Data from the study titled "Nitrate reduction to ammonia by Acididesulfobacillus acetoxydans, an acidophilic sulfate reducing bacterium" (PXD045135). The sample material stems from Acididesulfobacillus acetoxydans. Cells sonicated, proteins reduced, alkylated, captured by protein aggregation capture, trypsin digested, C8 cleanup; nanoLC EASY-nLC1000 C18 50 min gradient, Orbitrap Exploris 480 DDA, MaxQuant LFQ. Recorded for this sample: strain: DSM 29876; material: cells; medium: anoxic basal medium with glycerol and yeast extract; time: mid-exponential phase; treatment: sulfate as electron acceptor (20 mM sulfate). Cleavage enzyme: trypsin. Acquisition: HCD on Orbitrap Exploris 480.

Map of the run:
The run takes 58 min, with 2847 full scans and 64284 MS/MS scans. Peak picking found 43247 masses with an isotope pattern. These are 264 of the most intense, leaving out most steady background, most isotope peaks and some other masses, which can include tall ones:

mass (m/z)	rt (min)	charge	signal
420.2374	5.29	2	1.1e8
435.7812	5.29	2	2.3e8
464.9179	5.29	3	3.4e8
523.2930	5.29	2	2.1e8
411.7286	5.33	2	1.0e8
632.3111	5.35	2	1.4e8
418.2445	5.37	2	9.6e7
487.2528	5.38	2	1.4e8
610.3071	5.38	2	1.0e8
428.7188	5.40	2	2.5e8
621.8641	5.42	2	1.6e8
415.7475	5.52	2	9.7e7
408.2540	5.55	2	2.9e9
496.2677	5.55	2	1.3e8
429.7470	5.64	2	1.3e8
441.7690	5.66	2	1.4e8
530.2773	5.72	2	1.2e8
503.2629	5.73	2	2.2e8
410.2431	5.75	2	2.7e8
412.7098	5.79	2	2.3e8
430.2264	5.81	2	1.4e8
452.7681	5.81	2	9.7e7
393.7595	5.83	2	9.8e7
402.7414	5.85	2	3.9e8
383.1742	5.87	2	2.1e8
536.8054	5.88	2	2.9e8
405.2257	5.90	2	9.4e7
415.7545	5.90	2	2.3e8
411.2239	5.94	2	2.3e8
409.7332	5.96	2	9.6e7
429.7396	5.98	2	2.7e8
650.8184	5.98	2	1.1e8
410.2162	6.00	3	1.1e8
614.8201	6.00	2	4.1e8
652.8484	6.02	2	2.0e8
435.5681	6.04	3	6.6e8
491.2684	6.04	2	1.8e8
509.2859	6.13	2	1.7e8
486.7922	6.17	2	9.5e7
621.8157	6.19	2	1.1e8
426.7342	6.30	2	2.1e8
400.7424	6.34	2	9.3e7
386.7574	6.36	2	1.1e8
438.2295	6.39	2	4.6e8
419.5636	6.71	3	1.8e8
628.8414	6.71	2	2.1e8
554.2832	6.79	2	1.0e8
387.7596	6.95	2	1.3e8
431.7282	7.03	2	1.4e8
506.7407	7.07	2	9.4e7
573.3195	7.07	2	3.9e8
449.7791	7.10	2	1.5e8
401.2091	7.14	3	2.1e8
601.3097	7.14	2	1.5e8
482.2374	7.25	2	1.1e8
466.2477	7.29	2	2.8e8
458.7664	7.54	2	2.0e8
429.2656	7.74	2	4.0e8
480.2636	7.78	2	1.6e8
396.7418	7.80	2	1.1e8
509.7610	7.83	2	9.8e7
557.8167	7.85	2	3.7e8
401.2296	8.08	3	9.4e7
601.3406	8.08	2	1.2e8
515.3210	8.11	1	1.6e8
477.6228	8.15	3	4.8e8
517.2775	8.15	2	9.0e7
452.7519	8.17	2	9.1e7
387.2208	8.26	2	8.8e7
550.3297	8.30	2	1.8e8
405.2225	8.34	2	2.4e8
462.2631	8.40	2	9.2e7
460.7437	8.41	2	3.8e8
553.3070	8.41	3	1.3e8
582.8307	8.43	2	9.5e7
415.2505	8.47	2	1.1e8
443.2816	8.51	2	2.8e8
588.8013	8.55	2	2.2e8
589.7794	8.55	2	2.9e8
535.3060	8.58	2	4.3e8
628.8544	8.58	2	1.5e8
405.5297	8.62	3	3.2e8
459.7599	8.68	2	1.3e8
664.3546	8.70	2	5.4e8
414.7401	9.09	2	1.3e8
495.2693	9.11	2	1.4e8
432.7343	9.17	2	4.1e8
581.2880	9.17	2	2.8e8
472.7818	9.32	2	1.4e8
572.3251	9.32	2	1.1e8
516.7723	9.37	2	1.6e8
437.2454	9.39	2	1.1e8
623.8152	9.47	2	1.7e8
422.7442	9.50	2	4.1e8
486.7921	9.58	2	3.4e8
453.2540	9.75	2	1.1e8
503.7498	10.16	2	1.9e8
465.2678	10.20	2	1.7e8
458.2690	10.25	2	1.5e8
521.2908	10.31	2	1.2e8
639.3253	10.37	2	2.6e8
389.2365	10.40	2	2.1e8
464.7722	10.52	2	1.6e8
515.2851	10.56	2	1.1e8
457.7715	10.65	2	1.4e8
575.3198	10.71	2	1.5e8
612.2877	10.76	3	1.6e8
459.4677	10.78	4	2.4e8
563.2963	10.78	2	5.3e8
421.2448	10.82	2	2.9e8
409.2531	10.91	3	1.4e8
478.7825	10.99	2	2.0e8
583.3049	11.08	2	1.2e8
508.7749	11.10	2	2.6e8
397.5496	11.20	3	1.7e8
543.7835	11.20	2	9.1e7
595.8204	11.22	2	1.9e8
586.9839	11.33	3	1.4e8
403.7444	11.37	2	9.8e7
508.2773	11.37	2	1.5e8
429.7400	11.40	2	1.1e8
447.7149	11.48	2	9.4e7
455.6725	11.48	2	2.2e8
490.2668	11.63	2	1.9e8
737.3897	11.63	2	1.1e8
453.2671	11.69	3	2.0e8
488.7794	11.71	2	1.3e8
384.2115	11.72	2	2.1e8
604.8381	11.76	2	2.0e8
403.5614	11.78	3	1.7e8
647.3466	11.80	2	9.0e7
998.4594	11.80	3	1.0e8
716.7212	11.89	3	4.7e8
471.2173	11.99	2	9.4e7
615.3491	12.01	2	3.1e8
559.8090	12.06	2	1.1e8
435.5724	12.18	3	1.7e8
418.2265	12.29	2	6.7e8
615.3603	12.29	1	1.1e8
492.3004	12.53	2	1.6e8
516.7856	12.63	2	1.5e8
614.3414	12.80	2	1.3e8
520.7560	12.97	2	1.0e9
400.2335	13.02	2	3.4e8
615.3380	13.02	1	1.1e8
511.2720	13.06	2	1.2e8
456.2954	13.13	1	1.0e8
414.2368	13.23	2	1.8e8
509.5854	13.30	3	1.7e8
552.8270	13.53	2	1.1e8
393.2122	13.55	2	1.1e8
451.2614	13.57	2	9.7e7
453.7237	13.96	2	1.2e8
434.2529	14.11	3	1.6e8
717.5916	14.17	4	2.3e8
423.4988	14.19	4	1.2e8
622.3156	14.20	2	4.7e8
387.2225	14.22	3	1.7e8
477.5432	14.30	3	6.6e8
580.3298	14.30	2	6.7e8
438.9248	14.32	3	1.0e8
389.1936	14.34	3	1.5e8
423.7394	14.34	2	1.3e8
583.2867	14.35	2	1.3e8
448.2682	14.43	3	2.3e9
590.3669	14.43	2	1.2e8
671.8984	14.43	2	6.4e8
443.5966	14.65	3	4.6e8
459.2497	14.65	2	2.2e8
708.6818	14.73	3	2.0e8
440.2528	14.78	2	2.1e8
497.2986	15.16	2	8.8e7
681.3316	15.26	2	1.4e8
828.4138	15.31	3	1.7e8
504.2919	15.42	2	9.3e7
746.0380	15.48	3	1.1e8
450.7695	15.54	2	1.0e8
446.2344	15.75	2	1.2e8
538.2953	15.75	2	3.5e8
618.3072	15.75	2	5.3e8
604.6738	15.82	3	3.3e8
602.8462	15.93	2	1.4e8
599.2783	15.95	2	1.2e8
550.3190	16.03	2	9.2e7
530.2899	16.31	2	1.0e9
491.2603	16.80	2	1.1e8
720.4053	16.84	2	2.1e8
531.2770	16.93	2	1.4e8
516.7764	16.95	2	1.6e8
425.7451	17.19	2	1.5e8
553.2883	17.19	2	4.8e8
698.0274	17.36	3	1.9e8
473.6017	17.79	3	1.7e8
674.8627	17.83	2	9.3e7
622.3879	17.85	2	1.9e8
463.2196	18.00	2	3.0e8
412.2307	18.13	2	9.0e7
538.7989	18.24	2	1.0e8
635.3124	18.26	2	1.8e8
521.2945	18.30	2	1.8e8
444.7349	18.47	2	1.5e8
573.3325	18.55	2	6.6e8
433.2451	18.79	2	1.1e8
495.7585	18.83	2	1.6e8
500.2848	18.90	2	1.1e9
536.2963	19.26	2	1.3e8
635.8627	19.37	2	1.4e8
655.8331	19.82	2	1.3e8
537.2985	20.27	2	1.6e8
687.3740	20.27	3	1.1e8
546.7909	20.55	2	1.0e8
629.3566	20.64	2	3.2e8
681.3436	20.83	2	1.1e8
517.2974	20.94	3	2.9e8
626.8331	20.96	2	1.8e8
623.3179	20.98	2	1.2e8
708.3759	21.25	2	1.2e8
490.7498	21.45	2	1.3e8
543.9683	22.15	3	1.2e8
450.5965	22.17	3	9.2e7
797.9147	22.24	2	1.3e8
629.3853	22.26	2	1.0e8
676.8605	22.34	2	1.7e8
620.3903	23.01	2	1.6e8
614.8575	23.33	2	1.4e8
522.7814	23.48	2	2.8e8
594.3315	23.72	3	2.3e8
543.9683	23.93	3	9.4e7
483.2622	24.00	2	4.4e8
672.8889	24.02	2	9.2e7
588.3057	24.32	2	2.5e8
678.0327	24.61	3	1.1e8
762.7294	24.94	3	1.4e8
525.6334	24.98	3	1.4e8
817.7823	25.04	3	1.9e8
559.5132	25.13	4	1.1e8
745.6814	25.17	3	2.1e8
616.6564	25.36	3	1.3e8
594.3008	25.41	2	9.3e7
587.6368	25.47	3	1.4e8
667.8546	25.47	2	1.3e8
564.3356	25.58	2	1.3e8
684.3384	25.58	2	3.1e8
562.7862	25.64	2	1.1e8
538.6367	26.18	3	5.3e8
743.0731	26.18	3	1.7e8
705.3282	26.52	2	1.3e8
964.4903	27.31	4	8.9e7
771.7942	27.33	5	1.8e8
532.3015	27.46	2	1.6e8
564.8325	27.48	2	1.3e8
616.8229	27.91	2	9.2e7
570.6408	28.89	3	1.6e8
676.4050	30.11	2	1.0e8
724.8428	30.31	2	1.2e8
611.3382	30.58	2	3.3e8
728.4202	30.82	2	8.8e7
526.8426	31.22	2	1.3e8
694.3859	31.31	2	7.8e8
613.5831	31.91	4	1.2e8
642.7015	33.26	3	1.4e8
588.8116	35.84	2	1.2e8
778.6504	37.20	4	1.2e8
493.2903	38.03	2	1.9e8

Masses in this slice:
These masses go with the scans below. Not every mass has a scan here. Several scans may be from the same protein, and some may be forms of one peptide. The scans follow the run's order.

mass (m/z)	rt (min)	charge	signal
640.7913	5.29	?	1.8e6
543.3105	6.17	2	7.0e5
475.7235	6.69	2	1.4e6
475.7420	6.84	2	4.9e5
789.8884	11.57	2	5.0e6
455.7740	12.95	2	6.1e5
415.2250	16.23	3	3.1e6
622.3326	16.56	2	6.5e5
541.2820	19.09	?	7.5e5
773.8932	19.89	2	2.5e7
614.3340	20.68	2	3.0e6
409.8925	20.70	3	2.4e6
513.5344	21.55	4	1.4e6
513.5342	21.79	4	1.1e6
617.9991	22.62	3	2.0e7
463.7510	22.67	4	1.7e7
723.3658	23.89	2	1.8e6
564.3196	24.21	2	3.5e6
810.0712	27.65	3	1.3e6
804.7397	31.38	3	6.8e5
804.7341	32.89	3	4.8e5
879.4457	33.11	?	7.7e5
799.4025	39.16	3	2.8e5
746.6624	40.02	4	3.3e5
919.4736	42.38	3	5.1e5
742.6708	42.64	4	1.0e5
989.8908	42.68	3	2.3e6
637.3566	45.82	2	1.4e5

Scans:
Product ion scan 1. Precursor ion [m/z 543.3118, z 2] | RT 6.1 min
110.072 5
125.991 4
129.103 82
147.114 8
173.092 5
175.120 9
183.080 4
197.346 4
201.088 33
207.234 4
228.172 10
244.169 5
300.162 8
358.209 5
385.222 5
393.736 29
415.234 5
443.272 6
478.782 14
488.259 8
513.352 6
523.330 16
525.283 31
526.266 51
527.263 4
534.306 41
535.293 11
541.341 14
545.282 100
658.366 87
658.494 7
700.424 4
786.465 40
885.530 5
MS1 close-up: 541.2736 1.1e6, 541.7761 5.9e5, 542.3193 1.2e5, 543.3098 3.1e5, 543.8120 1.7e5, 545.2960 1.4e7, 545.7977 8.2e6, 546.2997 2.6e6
Labelled peaks:
175.120	y1 +R
488.259	y5
545.282	y6 +G
658.366	y7 +L
786.465	y8 +K
393.736	y8(2+)
885.530	y9 +V
443.272	y9(2+)
478.782	y10(2+) +A
201.088	b2 +EA
300.162	b3 +V
541.341	b5 +KL
385.222	y8-NH3(2+)
183.080	b2-H2O
523.330	b5-H2O
173.092	a2
534.306	parent-H2O(2+)
228.172	VK internal
Possible sequences:
#1 EAVKLGGGQAR (very high, 99%)
From: Acetyl-CoA carboxylase (DEACI_2480, A0A8S0WZ59)

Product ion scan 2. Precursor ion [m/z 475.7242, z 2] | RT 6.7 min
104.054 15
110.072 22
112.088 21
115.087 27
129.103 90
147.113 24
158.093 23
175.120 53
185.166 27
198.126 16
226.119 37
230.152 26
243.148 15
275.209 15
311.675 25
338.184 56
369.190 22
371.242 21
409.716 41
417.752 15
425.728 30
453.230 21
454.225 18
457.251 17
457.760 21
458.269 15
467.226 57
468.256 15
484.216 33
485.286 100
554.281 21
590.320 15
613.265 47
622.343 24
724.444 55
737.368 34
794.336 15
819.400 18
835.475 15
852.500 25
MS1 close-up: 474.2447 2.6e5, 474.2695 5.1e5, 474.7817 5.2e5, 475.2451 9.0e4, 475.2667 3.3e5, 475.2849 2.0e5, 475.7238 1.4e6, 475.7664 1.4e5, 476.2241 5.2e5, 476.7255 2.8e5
Labelled peaks:
175.120	y1 +R
338.184	y2 +Y
467.226	y3 +E
369.190	b3 +[Gln->pyro-Glu]-QRT
484.216	b4 +D
613.265	b5 +E
158.093	y1-NH3
112.088	imm. R-NH3
Possible sequences:
#1 [Gln->pyro-Glu]-QRTDEYR (high, 95%)
From: Acetyl-CoA carboxylase (DEACI_2480, A0A8S0WZ59)
Further peaks fit a co-eluting peptide: VLDHNPVR [z=2] - y3 371.242, y4 485.286, y5 622.343, y6 737.368

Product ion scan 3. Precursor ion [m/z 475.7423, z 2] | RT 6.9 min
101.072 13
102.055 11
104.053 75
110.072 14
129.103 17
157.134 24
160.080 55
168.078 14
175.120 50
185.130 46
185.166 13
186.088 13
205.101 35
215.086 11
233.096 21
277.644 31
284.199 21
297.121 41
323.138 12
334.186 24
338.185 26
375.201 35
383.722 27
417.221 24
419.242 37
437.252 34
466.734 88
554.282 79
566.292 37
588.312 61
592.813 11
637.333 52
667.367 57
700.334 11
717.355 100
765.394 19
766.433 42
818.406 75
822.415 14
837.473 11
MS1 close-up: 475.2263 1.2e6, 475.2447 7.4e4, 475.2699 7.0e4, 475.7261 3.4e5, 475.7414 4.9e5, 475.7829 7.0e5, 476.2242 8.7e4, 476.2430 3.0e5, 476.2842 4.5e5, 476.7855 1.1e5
Labelled peaks:
175.120	y1 +R
338.185	y2 +Y
437.252	y3 +V
566.292	y4 +E
637.333	y5 +A
765.394	y6 +Q
822.415	y7 +G
186.088	b2 +QG
419.242	y3-H2O
168.078	b2-H2O
297.121	b3-NH3
101.072	a1
466.734	parent-H2O(2+)
102.055	imm. E
Possible sequences:
#1 QGQAEVYR (very high, 99%)
From: Glycosyl transferases group 1 (DEACI_0548, A0A8S0XAS8)
Further peaks fit a co-eluting peptide: LAVIHQNR [z=2] - b2 185.130, b3 284.199, y3 417.221, y4 554.282, y5 667.367, y6 766.433, y7 837.473

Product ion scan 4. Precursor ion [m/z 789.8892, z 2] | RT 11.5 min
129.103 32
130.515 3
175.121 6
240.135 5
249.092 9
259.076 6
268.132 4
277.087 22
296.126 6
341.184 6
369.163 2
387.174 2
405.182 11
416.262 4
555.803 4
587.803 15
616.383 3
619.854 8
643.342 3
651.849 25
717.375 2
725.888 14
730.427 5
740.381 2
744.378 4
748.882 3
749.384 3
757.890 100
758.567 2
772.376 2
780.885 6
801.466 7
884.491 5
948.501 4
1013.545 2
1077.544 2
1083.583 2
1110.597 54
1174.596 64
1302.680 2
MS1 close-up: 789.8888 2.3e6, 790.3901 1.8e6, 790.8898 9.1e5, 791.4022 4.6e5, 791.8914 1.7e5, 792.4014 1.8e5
Labelled peaks:
175.121	y1 +R
416.262	y4 +GAI
616.383	y6 +SL
730.427	y7 +N
801.466	y8 +A
948.501	y9 +M[Oxidation]
1077.544	y10 +E
1174.596	y11 +P
587.803	y11(2+)
1302.680	y12 +K
651.849	y12(2+)
277.087	b2 +M[Oxidation]E
405.182	b3 +K
1013.545	y10-CH4SO
1110.597	y11-CH4SO
555.803	y11-CH4SO(2+)
619.854	y12-CH4SO(2+)
643.342	y12-NH3(2+)
259.076	b2-H2O
341.184	b3-CH4SO
387.174	b3-H2O
249.092	a2
757.890	parent-CH4SO(2+)
780.885	parent-H2O(2+)
Possible sequences:
#1 M[Oxidation]EKPEM[Oxidation]ANSLGAIR (very high, 99%)
From: Asp23 family, cell envelope-related function (DEACI_2502, A0A8S0X617)

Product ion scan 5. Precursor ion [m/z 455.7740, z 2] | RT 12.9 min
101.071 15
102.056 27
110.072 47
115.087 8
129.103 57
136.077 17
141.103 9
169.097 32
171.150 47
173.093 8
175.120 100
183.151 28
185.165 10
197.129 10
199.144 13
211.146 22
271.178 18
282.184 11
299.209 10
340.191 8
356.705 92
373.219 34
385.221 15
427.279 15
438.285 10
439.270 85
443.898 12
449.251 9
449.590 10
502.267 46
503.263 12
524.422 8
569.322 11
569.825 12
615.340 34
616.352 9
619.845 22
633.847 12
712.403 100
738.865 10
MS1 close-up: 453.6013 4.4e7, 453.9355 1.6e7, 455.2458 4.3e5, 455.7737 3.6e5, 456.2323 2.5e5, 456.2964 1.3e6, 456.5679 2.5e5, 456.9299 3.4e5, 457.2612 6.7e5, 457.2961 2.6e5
Labelled peaks:
175.120	y1 +R
373.219	y3 +PT
502.267	y4 +E
615.340	y5 +L
712.403	y6 +P
356.705	y6(2+)
199.144	b2 +VV
171.150	a2
183.151	PL-CO internal
197.129	VP internal
211.146	PL internal
340.191	PLE internal
102.056	imm. E
Possible sequences:
#1 VVPLEPTR (very high, 99%)
From: Acetyl-CoA carboxylase (DEACI_2480, A0A8S0WZ59)

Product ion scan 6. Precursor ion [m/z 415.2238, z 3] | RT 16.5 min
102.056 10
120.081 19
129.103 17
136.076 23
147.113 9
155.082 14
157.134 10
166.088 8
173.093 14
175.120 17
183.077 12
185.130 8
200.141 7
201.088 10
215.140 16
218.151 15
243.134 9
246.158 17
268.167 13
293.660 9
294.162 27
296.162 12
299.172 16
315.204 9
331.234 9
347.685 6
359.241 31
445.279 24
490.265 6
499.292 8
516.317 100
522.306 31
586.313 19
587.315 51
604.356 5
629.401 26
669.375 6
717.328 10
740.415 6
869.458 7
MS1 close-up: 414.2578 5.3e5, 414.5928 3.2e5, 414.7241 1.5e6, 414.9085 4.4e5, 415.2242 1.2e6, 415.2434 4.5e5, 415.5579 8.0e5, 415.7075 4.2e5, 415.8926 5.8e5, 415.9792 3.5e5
Labelled peaks:
175.120	y1 +R
246.158	y2 +A
359.241	y3 +I
522.306	y4 +Y
669.375	y5 +F
740.415	y6 +A
869.458	y7 +E
102.056	imm. E
120.081	imm. F
136.076	imm. Y
Possible sequences:
#1 VM[Oxidation]KEAFYIAR (very high, 99%)
From: Acetolactate synthase (DEACI_2360, A0A8S0VX83)

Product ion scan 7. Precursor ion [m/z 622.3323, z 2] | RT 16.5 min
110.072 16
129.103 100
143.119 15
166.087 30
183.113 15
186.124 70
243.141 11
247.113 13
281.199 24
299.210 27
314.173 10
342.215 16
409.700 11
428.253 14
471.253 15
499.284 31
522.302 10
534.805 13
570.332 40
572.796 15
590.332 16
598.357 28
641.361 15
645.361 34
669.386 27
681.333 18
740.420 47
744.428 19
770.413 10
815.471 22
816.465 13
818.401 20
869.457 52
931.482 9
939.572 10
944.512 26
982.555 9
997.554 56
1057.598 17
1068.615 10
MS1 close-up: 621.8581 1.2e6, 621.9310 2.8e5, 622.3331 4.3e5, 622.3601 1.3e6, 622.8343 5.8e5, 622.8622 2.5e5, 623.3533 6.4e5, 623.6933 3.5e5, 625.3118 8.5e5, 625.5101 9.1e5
The same neutral mass as scan 6, in a different charge state and at about the same time. Recurring here: that scan's y4, y5, y6 and y7.
Labelled peaks:
522.302	y4
669.386	y5 +F
740.420	y6 +A
869.457	y7 +E
997.554	y8 +K
499.284	y8(2+)
572.796	y9(2+) +M[Oxidation]
247.113	b2 +VM[Oxidation]
342.215	y3-NH3
183.113	b2-CH4SO
590.332	parent-CH4SO(2+)
Possible sequences:
#1 VM[Oxidation]KEAFYIAR (very high, 99%)
From: Acetolactate synthase (DEACI_2360, A0A8S0VX83)
Further peaks fit a co-eluting peptide: GKIEAVGGKVEVG [z=2] - b2 186.124, b3 299.210, b4 428.253, b6 598.357, y7 645.361, y8 744.428, y9 815.471, b10 939.572, y10 944.512, y11 1057.598, b11 1068.615

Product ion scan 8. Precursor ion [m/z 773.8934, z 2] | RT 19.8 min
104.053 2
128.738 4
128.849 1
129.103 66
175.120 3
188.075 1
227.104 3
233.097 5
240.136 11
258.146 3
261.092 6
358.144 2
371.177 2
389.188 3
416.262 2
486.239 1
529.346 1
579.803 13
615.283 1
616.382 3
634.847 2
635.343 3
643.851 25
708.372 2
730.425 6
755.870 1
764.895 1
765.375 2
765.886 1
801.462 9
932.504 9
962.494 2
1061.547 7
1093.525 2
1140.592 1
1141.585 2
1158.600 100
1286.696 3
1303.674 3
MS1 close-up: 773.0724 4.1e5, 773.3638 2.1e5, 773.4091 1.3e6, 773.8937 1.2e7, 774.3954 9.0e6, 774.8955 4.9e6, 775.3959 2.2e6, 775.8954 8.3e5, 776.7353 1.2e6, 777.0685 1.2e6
Compared with scan 4, this peptide measures about 31.99 Da lighter. The peaks in common include that scan's y1, y4, y6, y7 and y8.
Labelled peaks:
175.120	y1 +R
416.262	y4 +GAI
529.346	y5 +L
616.382	y6 +S
730.425	y7 +N
801.462	y8 +A
932.504	y9 +M
1061.547	y10 +E
1158.600	y11 +P
579.803	y11(2+)
1286.696	y12 +K
643.851	y12(2+)
708.372	y13(2+) +E
261.092	b2 +ME
389.188	b3 +K
486.239	b4 +P
615.283	b5 +E
1140.592	y11-H2O
634.847	y12-H2O(2+)
635.343	y12-NH3(2+)
371.177	b3-H2O
233.097	a2
764.895	parent-H2O(2+)
765.375	parent-NH3(2+)
227.104	PE internal
240.136	EK-H2O internal
258.146	EK internal
358.144	PEM internal
104.053	imm. M
Possible sequences:
#1 MEKPEMANSLGAIR (very high, 99%)
From: Asp23 family, cell envelope-related function (DEACI_2502, A0A8S0X617)

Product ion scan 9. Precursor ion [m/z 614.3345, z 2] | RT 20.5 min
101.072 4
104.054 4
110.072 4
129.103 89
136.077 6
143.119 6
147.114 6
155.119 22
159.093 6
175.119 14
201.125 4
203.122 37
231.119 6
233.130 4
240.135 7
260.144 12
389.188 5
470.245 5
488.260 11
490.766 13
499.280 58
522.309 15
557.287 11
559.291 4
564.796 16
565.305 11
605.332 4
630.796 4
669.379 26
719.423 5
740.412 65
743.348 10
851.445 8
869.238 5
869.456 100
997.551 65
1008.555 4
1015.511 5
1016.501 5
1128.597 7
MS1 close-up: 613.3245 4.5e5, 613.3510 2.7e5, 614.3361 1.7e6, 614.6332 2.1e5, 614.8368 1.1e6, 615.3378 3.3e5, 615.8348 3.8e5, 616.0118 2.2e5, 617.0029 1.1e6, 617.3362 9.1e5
Relative to scan 6, this peptide measures about 16.00 Da lighter. Recurring here: that scan's y1, y4, y5, y6 and y7.
Labelled peaks:
175.119	y1 +R
522.309	y4 +YIA
669.379	y5 +F
740.412	y6 +A
869.456	y7 +E
997.551	y8 +K
499.280	y8(2+)
1128.597	y9 +M
564.796	y9(2+)
231.119	b2 +VM
488.260	b4 +KE
559.291	b5 +A
851.445	y7-H2O
490.766	y8-NH3(2+)
470.245	b4-H2O
203.122	a2
605.332	parent-H2O(2+)
260.144	MK internal
389.188	MKE internal
104.054	imm. M
136.077	imm. Y
Possible sequences:
#1 VMKEAFYIAR (very high, 99%)
From: Acetolactate synthase (DEACI_2360, A0A8S0VX83)

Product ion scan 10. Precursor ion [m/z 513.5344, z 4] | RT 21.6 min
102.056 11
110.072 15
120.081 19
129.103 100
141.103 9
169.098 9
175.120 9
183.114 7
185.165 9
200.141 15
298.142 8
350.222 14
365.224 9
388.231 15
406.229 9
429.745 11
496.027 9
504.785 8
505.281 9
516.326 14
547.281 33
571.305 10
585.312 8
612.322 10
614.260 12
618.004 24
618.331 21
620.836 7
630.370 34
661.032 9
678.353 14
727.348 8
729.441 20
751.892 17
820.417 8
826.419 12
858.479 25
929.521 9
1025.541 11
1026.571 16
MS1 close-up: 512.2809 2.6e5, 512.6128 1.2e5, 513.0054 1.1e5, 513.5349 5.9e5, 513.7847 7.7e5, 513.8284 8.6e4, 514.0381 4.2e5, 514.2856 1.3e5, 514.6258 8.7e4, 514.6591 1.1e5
Labelled peaks:
175.120	y1 +R
388.231	y3 +NV
516.326	y4 +K
630.370	y5 +N
729.441	y6 +V
365.224	y6(2+)
858.479	y7 +E
429.745	y7(2+)
929.521	y8 +A
1026.571	y9 +P
571.305	y10(2+) +D
620.836	y11(2+) +V
678.353	y12(2+) +D
751.892	y13(2+) +F
820.417	y14(2+) +H
547.281	y14(3+)
618.004	y16(3+) +VI
200.141	b2 +AK
406.229	b7(2+)
1025.541	b9 +VD
504.785	y9-H2O(2+)
505.281	y9-NH3(2+)
612.322	y11-NH3(2+)
183.114	b2-NH3
141.103	b3-H2O(2+)
169.098	PA internal
298.142	PAE internal
350.222	VIH internal
102.056	imm. E
110.072	imm. H
120.081	imm. F
Possible sequences:
#1 AKVIHFDVDPAEVNKNVR (very high, 99%)
From: Acetolactate synthase (DEACI_2360, A0A8S0VX83)

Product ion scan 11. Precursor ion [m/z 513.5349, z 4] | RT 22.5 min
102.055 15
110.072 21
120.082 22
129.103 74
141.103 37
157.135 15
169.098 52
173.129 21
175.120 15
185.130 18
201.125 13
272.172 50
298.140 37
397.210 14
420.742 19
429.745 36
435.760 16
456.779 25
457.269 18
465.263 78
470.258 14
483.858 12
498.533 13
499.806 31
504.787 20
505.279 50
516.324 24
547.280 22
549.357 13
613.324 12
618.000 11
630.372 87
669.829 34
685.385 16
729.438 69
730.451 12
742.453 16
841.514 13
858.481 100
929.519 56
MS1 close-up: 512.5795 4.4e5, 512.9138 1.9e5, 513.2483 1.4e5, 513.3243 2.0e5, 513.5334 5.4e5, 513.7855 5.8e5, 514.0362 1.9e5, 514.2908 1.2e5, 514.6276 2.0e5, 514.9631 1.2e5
The same precursor as scan 10. The peaks in common include scan 10's y4, y5, y6, y7, y7(2+), y8, y14(3+) and y16(3+).
Labelled peaks:
175.120	y1 +R
516.324	y4 +KNV
630.372	y5 +N
729.438	y6 +V
858.481	y7 +E
429.745	y7(2+)
929.519	y8 +A
465.263	y8(2+)
547.280	y14(3+)
618.000	y16(3+) +VI
549.357	b5
420.742	y7-H2O(2+)
504.787	y9-H2O(2+)
505.279	y9-NH3(2+)
669.829	y12-NH3(2+)
141.103	b3-H2O(2+)
169.098	PA internal
298.140	PAE internal
397.210	PAEV internal
102.055	imm. E
110.072	imm. H
120.082	imm. F
Possible sequences:
#1 AKVIHFDVDPAEVNKNVR (very high, 98%)
From: Acetolactate synthase (DEACI_2360, A0A8S0VX83)

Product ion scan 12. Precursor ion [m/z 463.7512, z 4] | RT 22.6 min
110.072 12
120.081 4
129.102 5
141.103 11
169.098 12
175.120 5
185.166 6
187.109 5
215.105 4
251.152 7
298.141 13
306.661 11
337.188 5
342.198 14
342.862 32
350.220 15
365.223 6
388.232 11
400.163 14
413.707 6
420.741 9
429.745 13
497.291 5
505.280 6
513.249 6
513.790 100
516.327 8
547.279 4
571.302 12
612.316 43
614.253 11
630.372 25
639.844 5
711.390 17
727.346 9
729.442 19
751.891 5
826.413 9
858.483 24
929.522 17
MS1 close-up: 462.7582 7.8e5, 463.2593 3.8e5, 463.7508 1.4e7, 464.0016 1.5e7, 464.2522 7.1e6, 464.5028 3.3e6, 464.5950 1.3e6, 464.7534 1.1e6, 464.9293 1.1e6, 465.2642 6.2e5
Against scan 10, this peptide measures about 199.13 Da lighter. Recurring here: that scan's y6, y6(2+), y7, y7(2+), y8, y10(2+), y13(2+) and y14(3+). Shifted by that mass, divided by the ion's charge: that scan's b7(2+) to 306.661 (b5(2+) here), b9 to 826.413 (b7 here).
Labelled peaks:
175.120	y1 +R
388.232	y3 +NV
516.327	y4 +K
630.372	y5 +N
729.442	y6 +V
365.223	y6(2+)
858.483	y7 +E
429.745	y7(2+)
929.522	y8 +A
513.790	y9(2+) +P
342.862	y9(3+)
571.302	y10(2+) +D
751.891	y13(2+) +FDV
547.279	y14(3+) +H
350.220	b3 +VIH
497.291	b4 +F
612.316	b5 +D
306.661	b5(2+)
711.390	b6 +V
826.413	b7 +D
413.707	b7(2+)
420.741	y7-H2O(2+)
505.280	y9-NH3(2+)
185.166	a2
141.103	PA-CO internal
169.098	PA internal
187.109	DV-CO internal
215.105	DV internal
251.152	IH internal
298.141	PAE internal
400.163	HFD internal
513.249	IHFD internal
110.072	imm. H
120.081	imm. F
Possible sequences:
#1 VIHFDVDPAEVNKNVR (very high, 99%)
From: Acetolactate synthase (DEACI_2360, A0A8S0VX83)

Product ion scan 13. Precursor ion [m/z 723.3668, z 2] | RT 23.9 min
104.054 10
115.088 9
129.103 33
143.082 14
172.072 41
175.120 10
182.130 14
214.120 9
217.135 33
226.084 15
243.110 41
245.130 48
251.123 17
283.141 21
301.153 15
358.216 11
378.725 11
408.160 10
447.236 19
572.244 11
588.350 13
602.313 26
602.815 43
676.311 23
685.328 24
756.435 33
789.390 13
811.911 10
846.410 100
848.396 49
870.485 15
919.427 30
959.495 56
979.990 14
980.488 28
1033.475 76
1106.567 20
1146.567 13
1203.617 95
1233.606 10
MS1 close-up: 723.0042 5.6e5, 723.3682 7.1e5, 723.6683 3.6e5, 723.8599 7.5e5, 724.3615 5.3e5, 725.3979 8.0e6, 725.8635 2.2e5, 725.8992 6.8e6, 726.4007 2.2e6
Labelled peaks:
175.120	y1 +R
447.236	y5
676.311	y7 +ND
789.390	y8 +L
846.410	y9 +G
959.495	y10 +I
1106.567	y11 +F
1203.617	y12 +P
602.313	y12(2+)
172.072	b2 +NG
243.110	b3 +A
226.084	b3-NH3
217.135	PF-CO internal
245.130	PF internal
358.216	PFI internal
Possible sequences:
#1 NGAPFIGLNDSGGAR (very high, 99%)
From: Acetyl-CoA carboxylase (DEACI_2480, A0A8S0WZ59)

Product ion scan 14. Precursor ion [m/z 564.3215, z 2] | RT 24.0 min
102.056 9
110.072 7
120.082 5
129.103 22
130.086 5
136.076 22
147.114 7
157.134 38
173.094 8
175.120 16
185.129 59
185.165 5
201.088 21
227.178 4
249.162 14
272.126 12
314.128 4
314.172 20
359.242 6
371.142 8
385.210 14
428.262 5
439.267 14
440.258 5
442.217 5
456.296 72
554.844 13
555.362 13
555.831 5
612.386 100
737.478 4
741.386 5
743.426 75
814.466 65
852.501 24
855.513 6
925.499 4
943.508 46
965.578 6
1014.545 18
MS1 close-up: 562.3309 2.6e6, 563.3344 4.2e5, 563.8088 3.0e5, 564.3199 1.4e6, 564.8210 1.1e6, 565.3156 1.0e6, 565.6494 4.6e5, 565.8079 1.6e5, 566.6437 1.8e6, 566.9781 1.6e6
Labelled peaks:
175.120	y1 +R
359.242	y3 +AL
456.296	y4 +P
555.362	y5 +V
612.386	y6 +G
743.426	y7 +M
814.466	y8 +A
943.508	y9 +E
1014.545	y10 +A
185.129	b2 +LA
314.172	b3 +E
385.210	b4 +A
439.267	y4-NH3
925.499	y9-H2O
157.134	a2
173.094	AE-CO internal
201.088	AE internal
272.126	AEA internal
102.056	imm. E
Possible sequences:
#1 LAEAMGVPALR (very high, 99%)
From: Acetolactate synthase (DEACI_2360, A0A8S0VX83)

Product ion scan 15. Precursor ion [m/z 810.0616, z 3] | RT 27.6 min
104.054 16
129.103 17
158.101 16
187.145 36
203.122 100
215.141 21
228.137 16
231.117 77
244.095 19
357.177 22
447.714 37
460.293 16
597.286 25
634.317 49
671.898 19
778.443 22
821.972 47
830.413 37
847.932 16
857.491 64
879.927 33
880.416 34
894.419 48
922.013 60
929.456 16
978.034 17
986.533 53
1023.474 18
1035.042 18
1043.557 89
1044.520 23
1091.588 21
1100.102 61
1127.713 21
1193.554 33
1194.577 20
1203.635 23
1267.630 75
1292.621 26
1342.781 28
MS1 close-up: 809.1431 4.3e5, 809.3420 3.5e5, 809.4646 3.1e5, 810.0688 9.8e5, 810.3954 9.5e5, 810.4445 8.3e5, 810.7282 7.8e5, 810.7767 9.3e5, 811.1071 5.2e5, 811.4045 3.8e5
Labelled peaks:
894.419	y8
447.714	y8(2+)
1023.474	y9 +E
1193.554	b11
597.286	b11(2+)
1292.621	b12 +V
104.054	imm. M
Possible sequences:
#1 GYRPLYAGDEAVLEPVM[Oxidation]AAM[Oxidation]SR (low, 60%)
From: Acetolactate synthase (DEACI_2360, A0A8S0VX83), if the peptide is right

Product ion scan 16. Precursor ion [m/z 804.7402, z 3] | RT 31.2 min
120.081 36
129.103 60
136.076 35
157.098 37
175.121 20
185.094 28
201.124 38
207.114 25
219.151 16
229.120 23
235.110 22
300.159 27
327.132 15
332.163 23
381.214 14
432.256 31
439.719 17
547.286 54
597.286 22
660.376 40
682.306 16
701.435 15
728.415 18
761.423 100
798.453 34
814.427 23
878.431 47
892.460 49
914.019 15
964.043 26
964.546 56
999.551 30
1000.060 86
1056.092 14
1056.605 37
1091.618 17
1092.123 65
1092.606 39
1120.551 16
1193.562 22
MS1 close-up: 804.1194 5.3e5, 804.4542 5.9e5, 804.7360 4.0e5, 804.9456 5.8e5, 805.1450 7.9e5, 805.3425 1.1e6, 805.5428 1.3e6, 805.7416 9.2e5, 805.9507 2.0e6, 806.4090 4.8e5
Labelled peaks:
175.121	y1 +R
682.306	y6
878.431	y8 +PV
439.719	y8(2+)
1120.551	y10 +LE
1193.562	b11
597.286	b11(2+)
814.427	y8-CH4SO
136.076	imm. Y
Possible sequences:
#1 GYRPLYAGDEAVLEPVM[Oxidation]AAMSR (very low, 35%)
#2 GYRPLYAGDEAVLEPVMAAM[Oxidation]SR (very low, 25%)
Localization is not certain.
From: Acetolactate synthase (DEACI_2360, A0A8S0VX83), if the peptide is right

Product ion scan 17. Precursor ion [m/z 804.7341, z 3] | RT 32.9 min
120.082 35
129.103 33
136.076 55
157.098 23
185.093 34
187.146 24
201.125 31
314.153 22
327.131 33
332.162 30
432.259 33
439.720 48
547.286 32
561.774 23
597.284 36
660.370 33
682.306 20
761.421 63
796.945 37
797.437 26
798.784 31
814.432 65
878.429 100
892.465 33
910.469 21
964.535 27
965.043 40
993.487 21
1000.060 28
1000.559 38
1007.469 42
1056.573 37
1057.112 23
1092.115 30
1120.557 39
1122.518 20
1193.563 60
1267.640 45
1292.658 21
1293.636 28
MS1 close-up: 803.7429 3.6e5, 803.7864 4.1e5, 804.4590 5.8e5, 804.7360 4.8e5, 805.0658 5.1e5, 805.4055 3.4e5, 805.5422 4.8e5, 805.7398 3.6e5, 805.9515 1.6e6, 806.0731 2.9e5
Labelled peaks:
682.306	y6
878.429	y8 +PV
439.720	y8(2+)
1007.469	y9 +E
1120.557	y10 +L
993.487	b9
1122.518	b10 +E
561.774	b10(2+)
1193.563	b11 +A
597.284	b11(2+)
1292.658	b12 +V
814.432	y8-CH4SO
136.076	imm. Y
Possible sequences:
#1 GYRPLYAGDEAVLEPVM[Oxidation]AAMSR (low, 45%)
#2 GYRPLYAGDEAVLEPVMAAM[Oxidation]SR (low, 40%)
Localization is not certain.
From: Acetolactate synthase (DEACI_2360, A0A8S0VX83)

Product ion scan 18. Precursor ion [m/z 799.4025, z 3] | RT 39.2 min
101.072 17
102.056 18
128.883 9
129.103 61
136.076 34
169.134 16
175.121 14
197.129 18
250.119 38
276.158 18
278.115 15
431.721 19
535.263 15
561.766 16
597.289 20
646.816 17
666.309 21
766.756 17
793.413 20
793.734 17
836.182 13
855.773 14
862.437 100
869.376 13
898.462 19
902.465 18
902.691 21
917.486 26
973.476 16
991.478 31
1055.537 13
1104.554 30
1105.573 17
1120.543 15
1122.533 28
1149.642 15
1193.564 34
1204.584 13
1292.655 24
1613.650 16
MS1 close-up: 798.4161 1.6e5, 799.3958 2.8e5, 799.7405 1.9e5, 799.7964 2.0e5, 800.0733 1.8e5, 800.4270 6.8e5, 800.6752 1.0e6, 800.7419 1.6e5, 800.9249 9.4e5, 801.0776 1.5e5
Labelled peaks:
175.121	y1 +R
535.263	y5
666.309	y6 +M
862.437	y8 +PV
431.721	y8(2+)
991.478	y9 +E
1104.554	y10 +L
1122.533	b10
561.766	b10(2+)
1193.564	b11 +A
597.289	b11(2+)
1292.655	b12 +V
646.816	b12(2+)
973.476	y9-H2O
793.734	parent-NH3(3+)
169.134	PV-CO internal
197.129	PV internal
102.056	imm. E
136.076	imm. Y
Possible sequences:
#1 GYRPLYAGDEAVLEPVMAAMSR (high, 90%)
From: Acetolactate synthase (DEACI_2360, A0A8S0VX83)

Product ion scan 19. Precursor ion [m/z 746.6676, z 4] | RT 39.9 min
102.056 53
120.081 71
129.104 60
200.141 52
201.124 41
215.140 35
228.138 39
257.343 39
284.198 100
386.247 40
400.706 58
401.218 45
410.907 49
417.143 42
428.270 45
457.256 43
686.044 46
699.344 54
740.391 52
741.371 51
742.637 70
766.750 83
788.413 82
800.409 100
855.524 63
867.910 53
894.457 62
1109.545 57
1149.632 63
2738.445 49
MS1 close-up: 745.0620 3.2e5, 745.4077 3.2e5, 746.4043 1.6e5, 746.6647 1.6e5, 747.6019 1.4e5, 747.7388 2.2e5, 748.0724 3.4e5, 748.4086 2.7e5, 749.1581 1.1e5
Labelled peaks:
457.256	y5
800.409	y8 +PM[Oxidation]V
400.706	y8(2+)
284.198	b3 +VLA
2738.445	b27
102.056	imm. E
Possible sequences:
#1 VLALPGPAVLEVRIPSDEDVLPM[Oxidation]VPGGAR (low, 60%)
From: Acetolactate synthase (DEACI_2360, A0A8S0VX83), if the peptide is right

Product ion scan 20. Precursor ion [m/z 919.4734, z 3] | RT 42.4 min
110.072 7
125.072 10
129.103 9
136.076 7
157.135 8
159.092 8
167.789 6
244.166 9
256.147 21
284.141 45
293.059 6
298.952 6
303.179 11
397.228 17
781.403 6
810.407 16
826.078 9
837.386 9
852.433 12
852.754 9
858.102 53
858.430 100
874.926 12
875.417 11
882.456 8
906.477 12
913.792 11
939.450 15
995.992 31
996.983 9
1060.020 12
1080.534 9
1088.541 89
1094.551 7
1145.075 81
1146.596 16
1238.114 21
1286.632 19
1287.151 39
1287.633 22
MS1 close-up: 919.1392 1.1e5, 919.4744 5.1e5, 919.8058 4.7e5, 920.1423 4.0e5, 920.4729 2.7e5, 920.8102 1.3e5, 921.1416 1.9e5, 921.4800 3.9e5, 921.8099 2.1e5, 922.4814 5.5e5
Labelled peaks:
303.179	y2 +QR
906.477	y7
810.407	y12(2+)
874.926	y13(2+) +E
939.450	y14(2+) +E
995.992	y15(2+) +L
1060.020	y16(2+) +Q
1088.541	y17(2+) +G
1145.075	y18(2+) +L
1238.114	y19(2+) +W
1286.632	y20(2+) +P
858.102	y20(3+)
157.135	a2
913.792	parent-NH3(3+)
256.147	PW-CO internal
284.141	PW internal
397.228	PWL internal
136.076	imm. Y
159.092	imm. W
858.430	y20(3+) 13C
Possible sequences:
#1 LAPWLGQLEEWRQENPLTYEQR (very high, 99%)
From: Acetolactate synthase (DEACI_2360, A0A8S0VX83)

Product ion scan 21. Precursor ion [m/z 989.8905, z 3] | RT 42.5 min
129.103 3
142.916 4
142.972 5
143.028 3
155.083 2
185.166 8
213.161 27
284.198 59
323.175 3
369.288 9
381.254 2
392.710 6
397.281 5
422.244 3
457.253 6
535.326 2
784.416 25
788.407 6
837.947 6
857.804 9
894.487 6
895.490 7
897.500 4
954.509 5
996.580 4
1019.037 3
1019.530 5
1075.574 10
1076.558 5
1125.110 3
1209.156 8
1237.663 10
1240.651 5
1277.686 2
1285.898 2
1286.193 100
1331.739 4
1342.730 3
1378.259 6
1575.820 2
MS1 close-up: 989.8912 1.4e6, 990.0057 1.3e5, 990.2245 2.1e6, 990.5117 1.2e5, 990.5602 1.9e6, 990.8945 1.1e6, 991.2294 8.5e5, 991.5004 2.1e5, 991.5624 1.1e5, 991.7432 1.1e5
Labelled peaks:
457.253	y5
784.416	y8 +PMV
392.710	y8(2+)
897.500	y9 +L
996.580	y10 +V
1240.651	y12 +ED
954.509	y18(2+)
1019.037	y19(2+) +E
1075.574	y20(2+) +L
1125.110	y21(2+) +V
1209.156	y23(2+) +PA
1237.663	y24(2+) +G
1286.193	y25(2+) +P
1342.730	y26(2+) +L
895.490	y26(3+)
1378.259	y27(2+) +A
213.161	b2 +VL
284.198	b3 +A
397.281	b4 +L
1277.686	y25-NH3(2+)
185.166	a2
369.288	a4
155.083	PG internal
323.175	PGPA internal
381.254	PAVL internal
422.244	PGPAV internal
535.326	PGPAVL internal
Possible sequences:
#1 VLALPGPAVLEVRIPSDEDVLPMVPGGAR (very high, 99%)
From: Acetolactate synthase (DEACI_2360, A0A8S0VX83)

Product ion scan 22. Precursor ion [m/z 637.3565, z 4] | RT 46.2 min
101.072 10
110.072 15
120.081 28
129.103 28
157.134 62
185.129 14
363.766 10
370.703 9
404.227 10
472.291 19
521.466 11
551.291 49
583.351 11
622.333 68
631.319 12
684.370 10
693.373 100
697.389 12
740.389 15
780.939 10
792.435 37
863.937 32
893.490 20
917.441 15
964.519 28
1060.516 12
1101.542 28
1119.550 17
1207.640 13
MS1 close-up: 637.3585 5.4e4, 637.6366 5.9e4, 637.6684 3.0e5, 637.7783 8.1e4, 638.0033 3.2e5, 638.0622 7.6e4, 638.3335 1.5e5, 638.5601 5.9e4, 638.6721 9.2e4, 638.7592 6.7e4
Labelled peaks: none made
Possible sequences: no confident match
Seems to contain ions of: ALFDEKGWATVAAFQTR [z=3] - b2 185.129, y3 404.227, y4 551.291, y5 622.333, y6 693.373, y7 792.435, y9 964.519, b10 1119.550

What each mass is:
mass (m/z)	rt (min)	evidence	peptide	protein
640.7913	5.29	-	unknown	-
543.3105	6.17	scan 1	EAVKLGGGQAR	Acetyl-CoA carboxylase (A0A8S0WZ59)
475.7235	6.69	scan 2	[Gln->pyro-Glu]-QRTDEYR	Acetyl-CoA carboxylase (A0A8S0WZ59)
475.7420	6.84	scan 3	QGQAEVYR	Glycosyl transferases group 1 (A0A8S0XAS8)
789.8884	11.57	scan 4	M[Oxidation]EKPEM[Oxidation]ANSLGAIR	Asp23 family, cell envelope-related function (A0A8S0X617)
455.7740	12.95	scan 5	VVPLEPTR	Acetyl-CoA carboxylase (A0A8S0WZ59)
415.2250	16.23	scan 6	VM[Oxidation]KEAFYIAR	Acetolactate synthase (A0A8S0VX83)
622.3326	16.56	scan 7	VM[Oxidation]KEAFYIAR	Acetolactate synthase (A0A8S0VX83)
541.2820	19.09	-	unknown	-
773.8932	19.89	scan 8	MEKPEMANSLGAIR	Asp23 family, cell envelope-related function (A0A8S0X617)
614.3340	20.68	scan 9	VMKEAFYIAR	Acetolactate synthase (A0A8S0VX83)
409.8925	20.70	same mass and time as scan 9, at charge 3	VMKEAFYIAR	Acetolactate synthase (A0A8S0VX83)
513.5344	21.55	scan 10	AKVIHFDVDPAEVNKNVR	Acetolactate synthase (A0A8S0VX83)
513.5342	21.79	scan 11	AKVIHFDVDPAEVNKNVR	Acetolactate synthase (A0A8S0VX83)
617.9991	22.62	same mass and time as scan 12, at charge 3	VIHFDVDPAEVNKNVR	Acetolactate synthase (A0A8S0VX83)
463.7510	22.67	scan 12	VIHFDVDPAEVNKNVR	Acetolactate synthase (A0A8S0VX83)
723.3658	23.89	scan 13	NGAPFIGLNDSGGAR	Acetyl-CoA carboxylase (A0A8S0WZ59)
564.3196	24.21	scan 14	LAEAMGVPALR	Acetolactate synthase (A0A8S0VX83)
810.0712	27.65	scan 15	GYRPLYAGDEAVLEPVM[Oxidation]AAM[Oxidation]SR (uncertain)	Acetolactate synthase (A0A8S0VX83), if the peptide is right
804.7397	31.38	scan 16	GYRPLYAGDEAVLEPVM[Oxidation]AAMSR (only a guess)	Acetolactate synthase (A0A8S0VX83), if the peptide is right
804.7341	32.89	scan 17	GYRPLYAGDEAVLEPVM[Oxidation]AAMSR (site uncertain)	Acetolactate synthase (A0A8S0VX83)
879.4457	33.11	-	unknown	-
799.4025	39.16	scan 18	GYRPLYAGDEAVLEPVMAAMSR	Acetolactate synthase (A0A8S0VX83)
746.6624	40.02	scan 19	VLALPGPAVLEVRIPSDEDVLPM[Oxidation]VPGGAR (uncertain)	Acetolactate synthase (A0A8S0VX83), if the peptide is right
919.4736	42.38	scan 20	LAPWLGQLEEWRQENPLTYEQR	Acetolactate synthase (A0A8S0VX83)
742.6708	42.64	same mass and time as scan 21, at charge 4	VLALPGPAVLEVRIPSDEDVLPMVPGGAR	Acetolactate synthase (A0A8S0VX83)
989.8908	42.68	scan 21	VLALPGPAVLEVRIPSDEDVLPMVPGGAR	Acetolactate synthase (A0A8S0VX83)
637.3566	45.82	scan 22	unknown	-

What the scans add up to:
- Scans 1, 2, 5 and 13: 4 peptides of Acetyl-CoA carboxylase (DEACI_2480, A0A8S0WZ59). These scans cover residues 15-25, 120-134, 273-280 and 457-463 of its 515 residues.
- Scans 6, 7, 9, 10, 11, 12, 14, 17, 18, 20 and 21: 7 peptides of Acetolactate synthase (DEACI_2360, A0A8S0VX83). These scans cover residues 139-148, 180-201, 294-311, 343-364, 503-513 and 527-555 of its 564 residues. Scans 15, 16 and 19 may belong here too.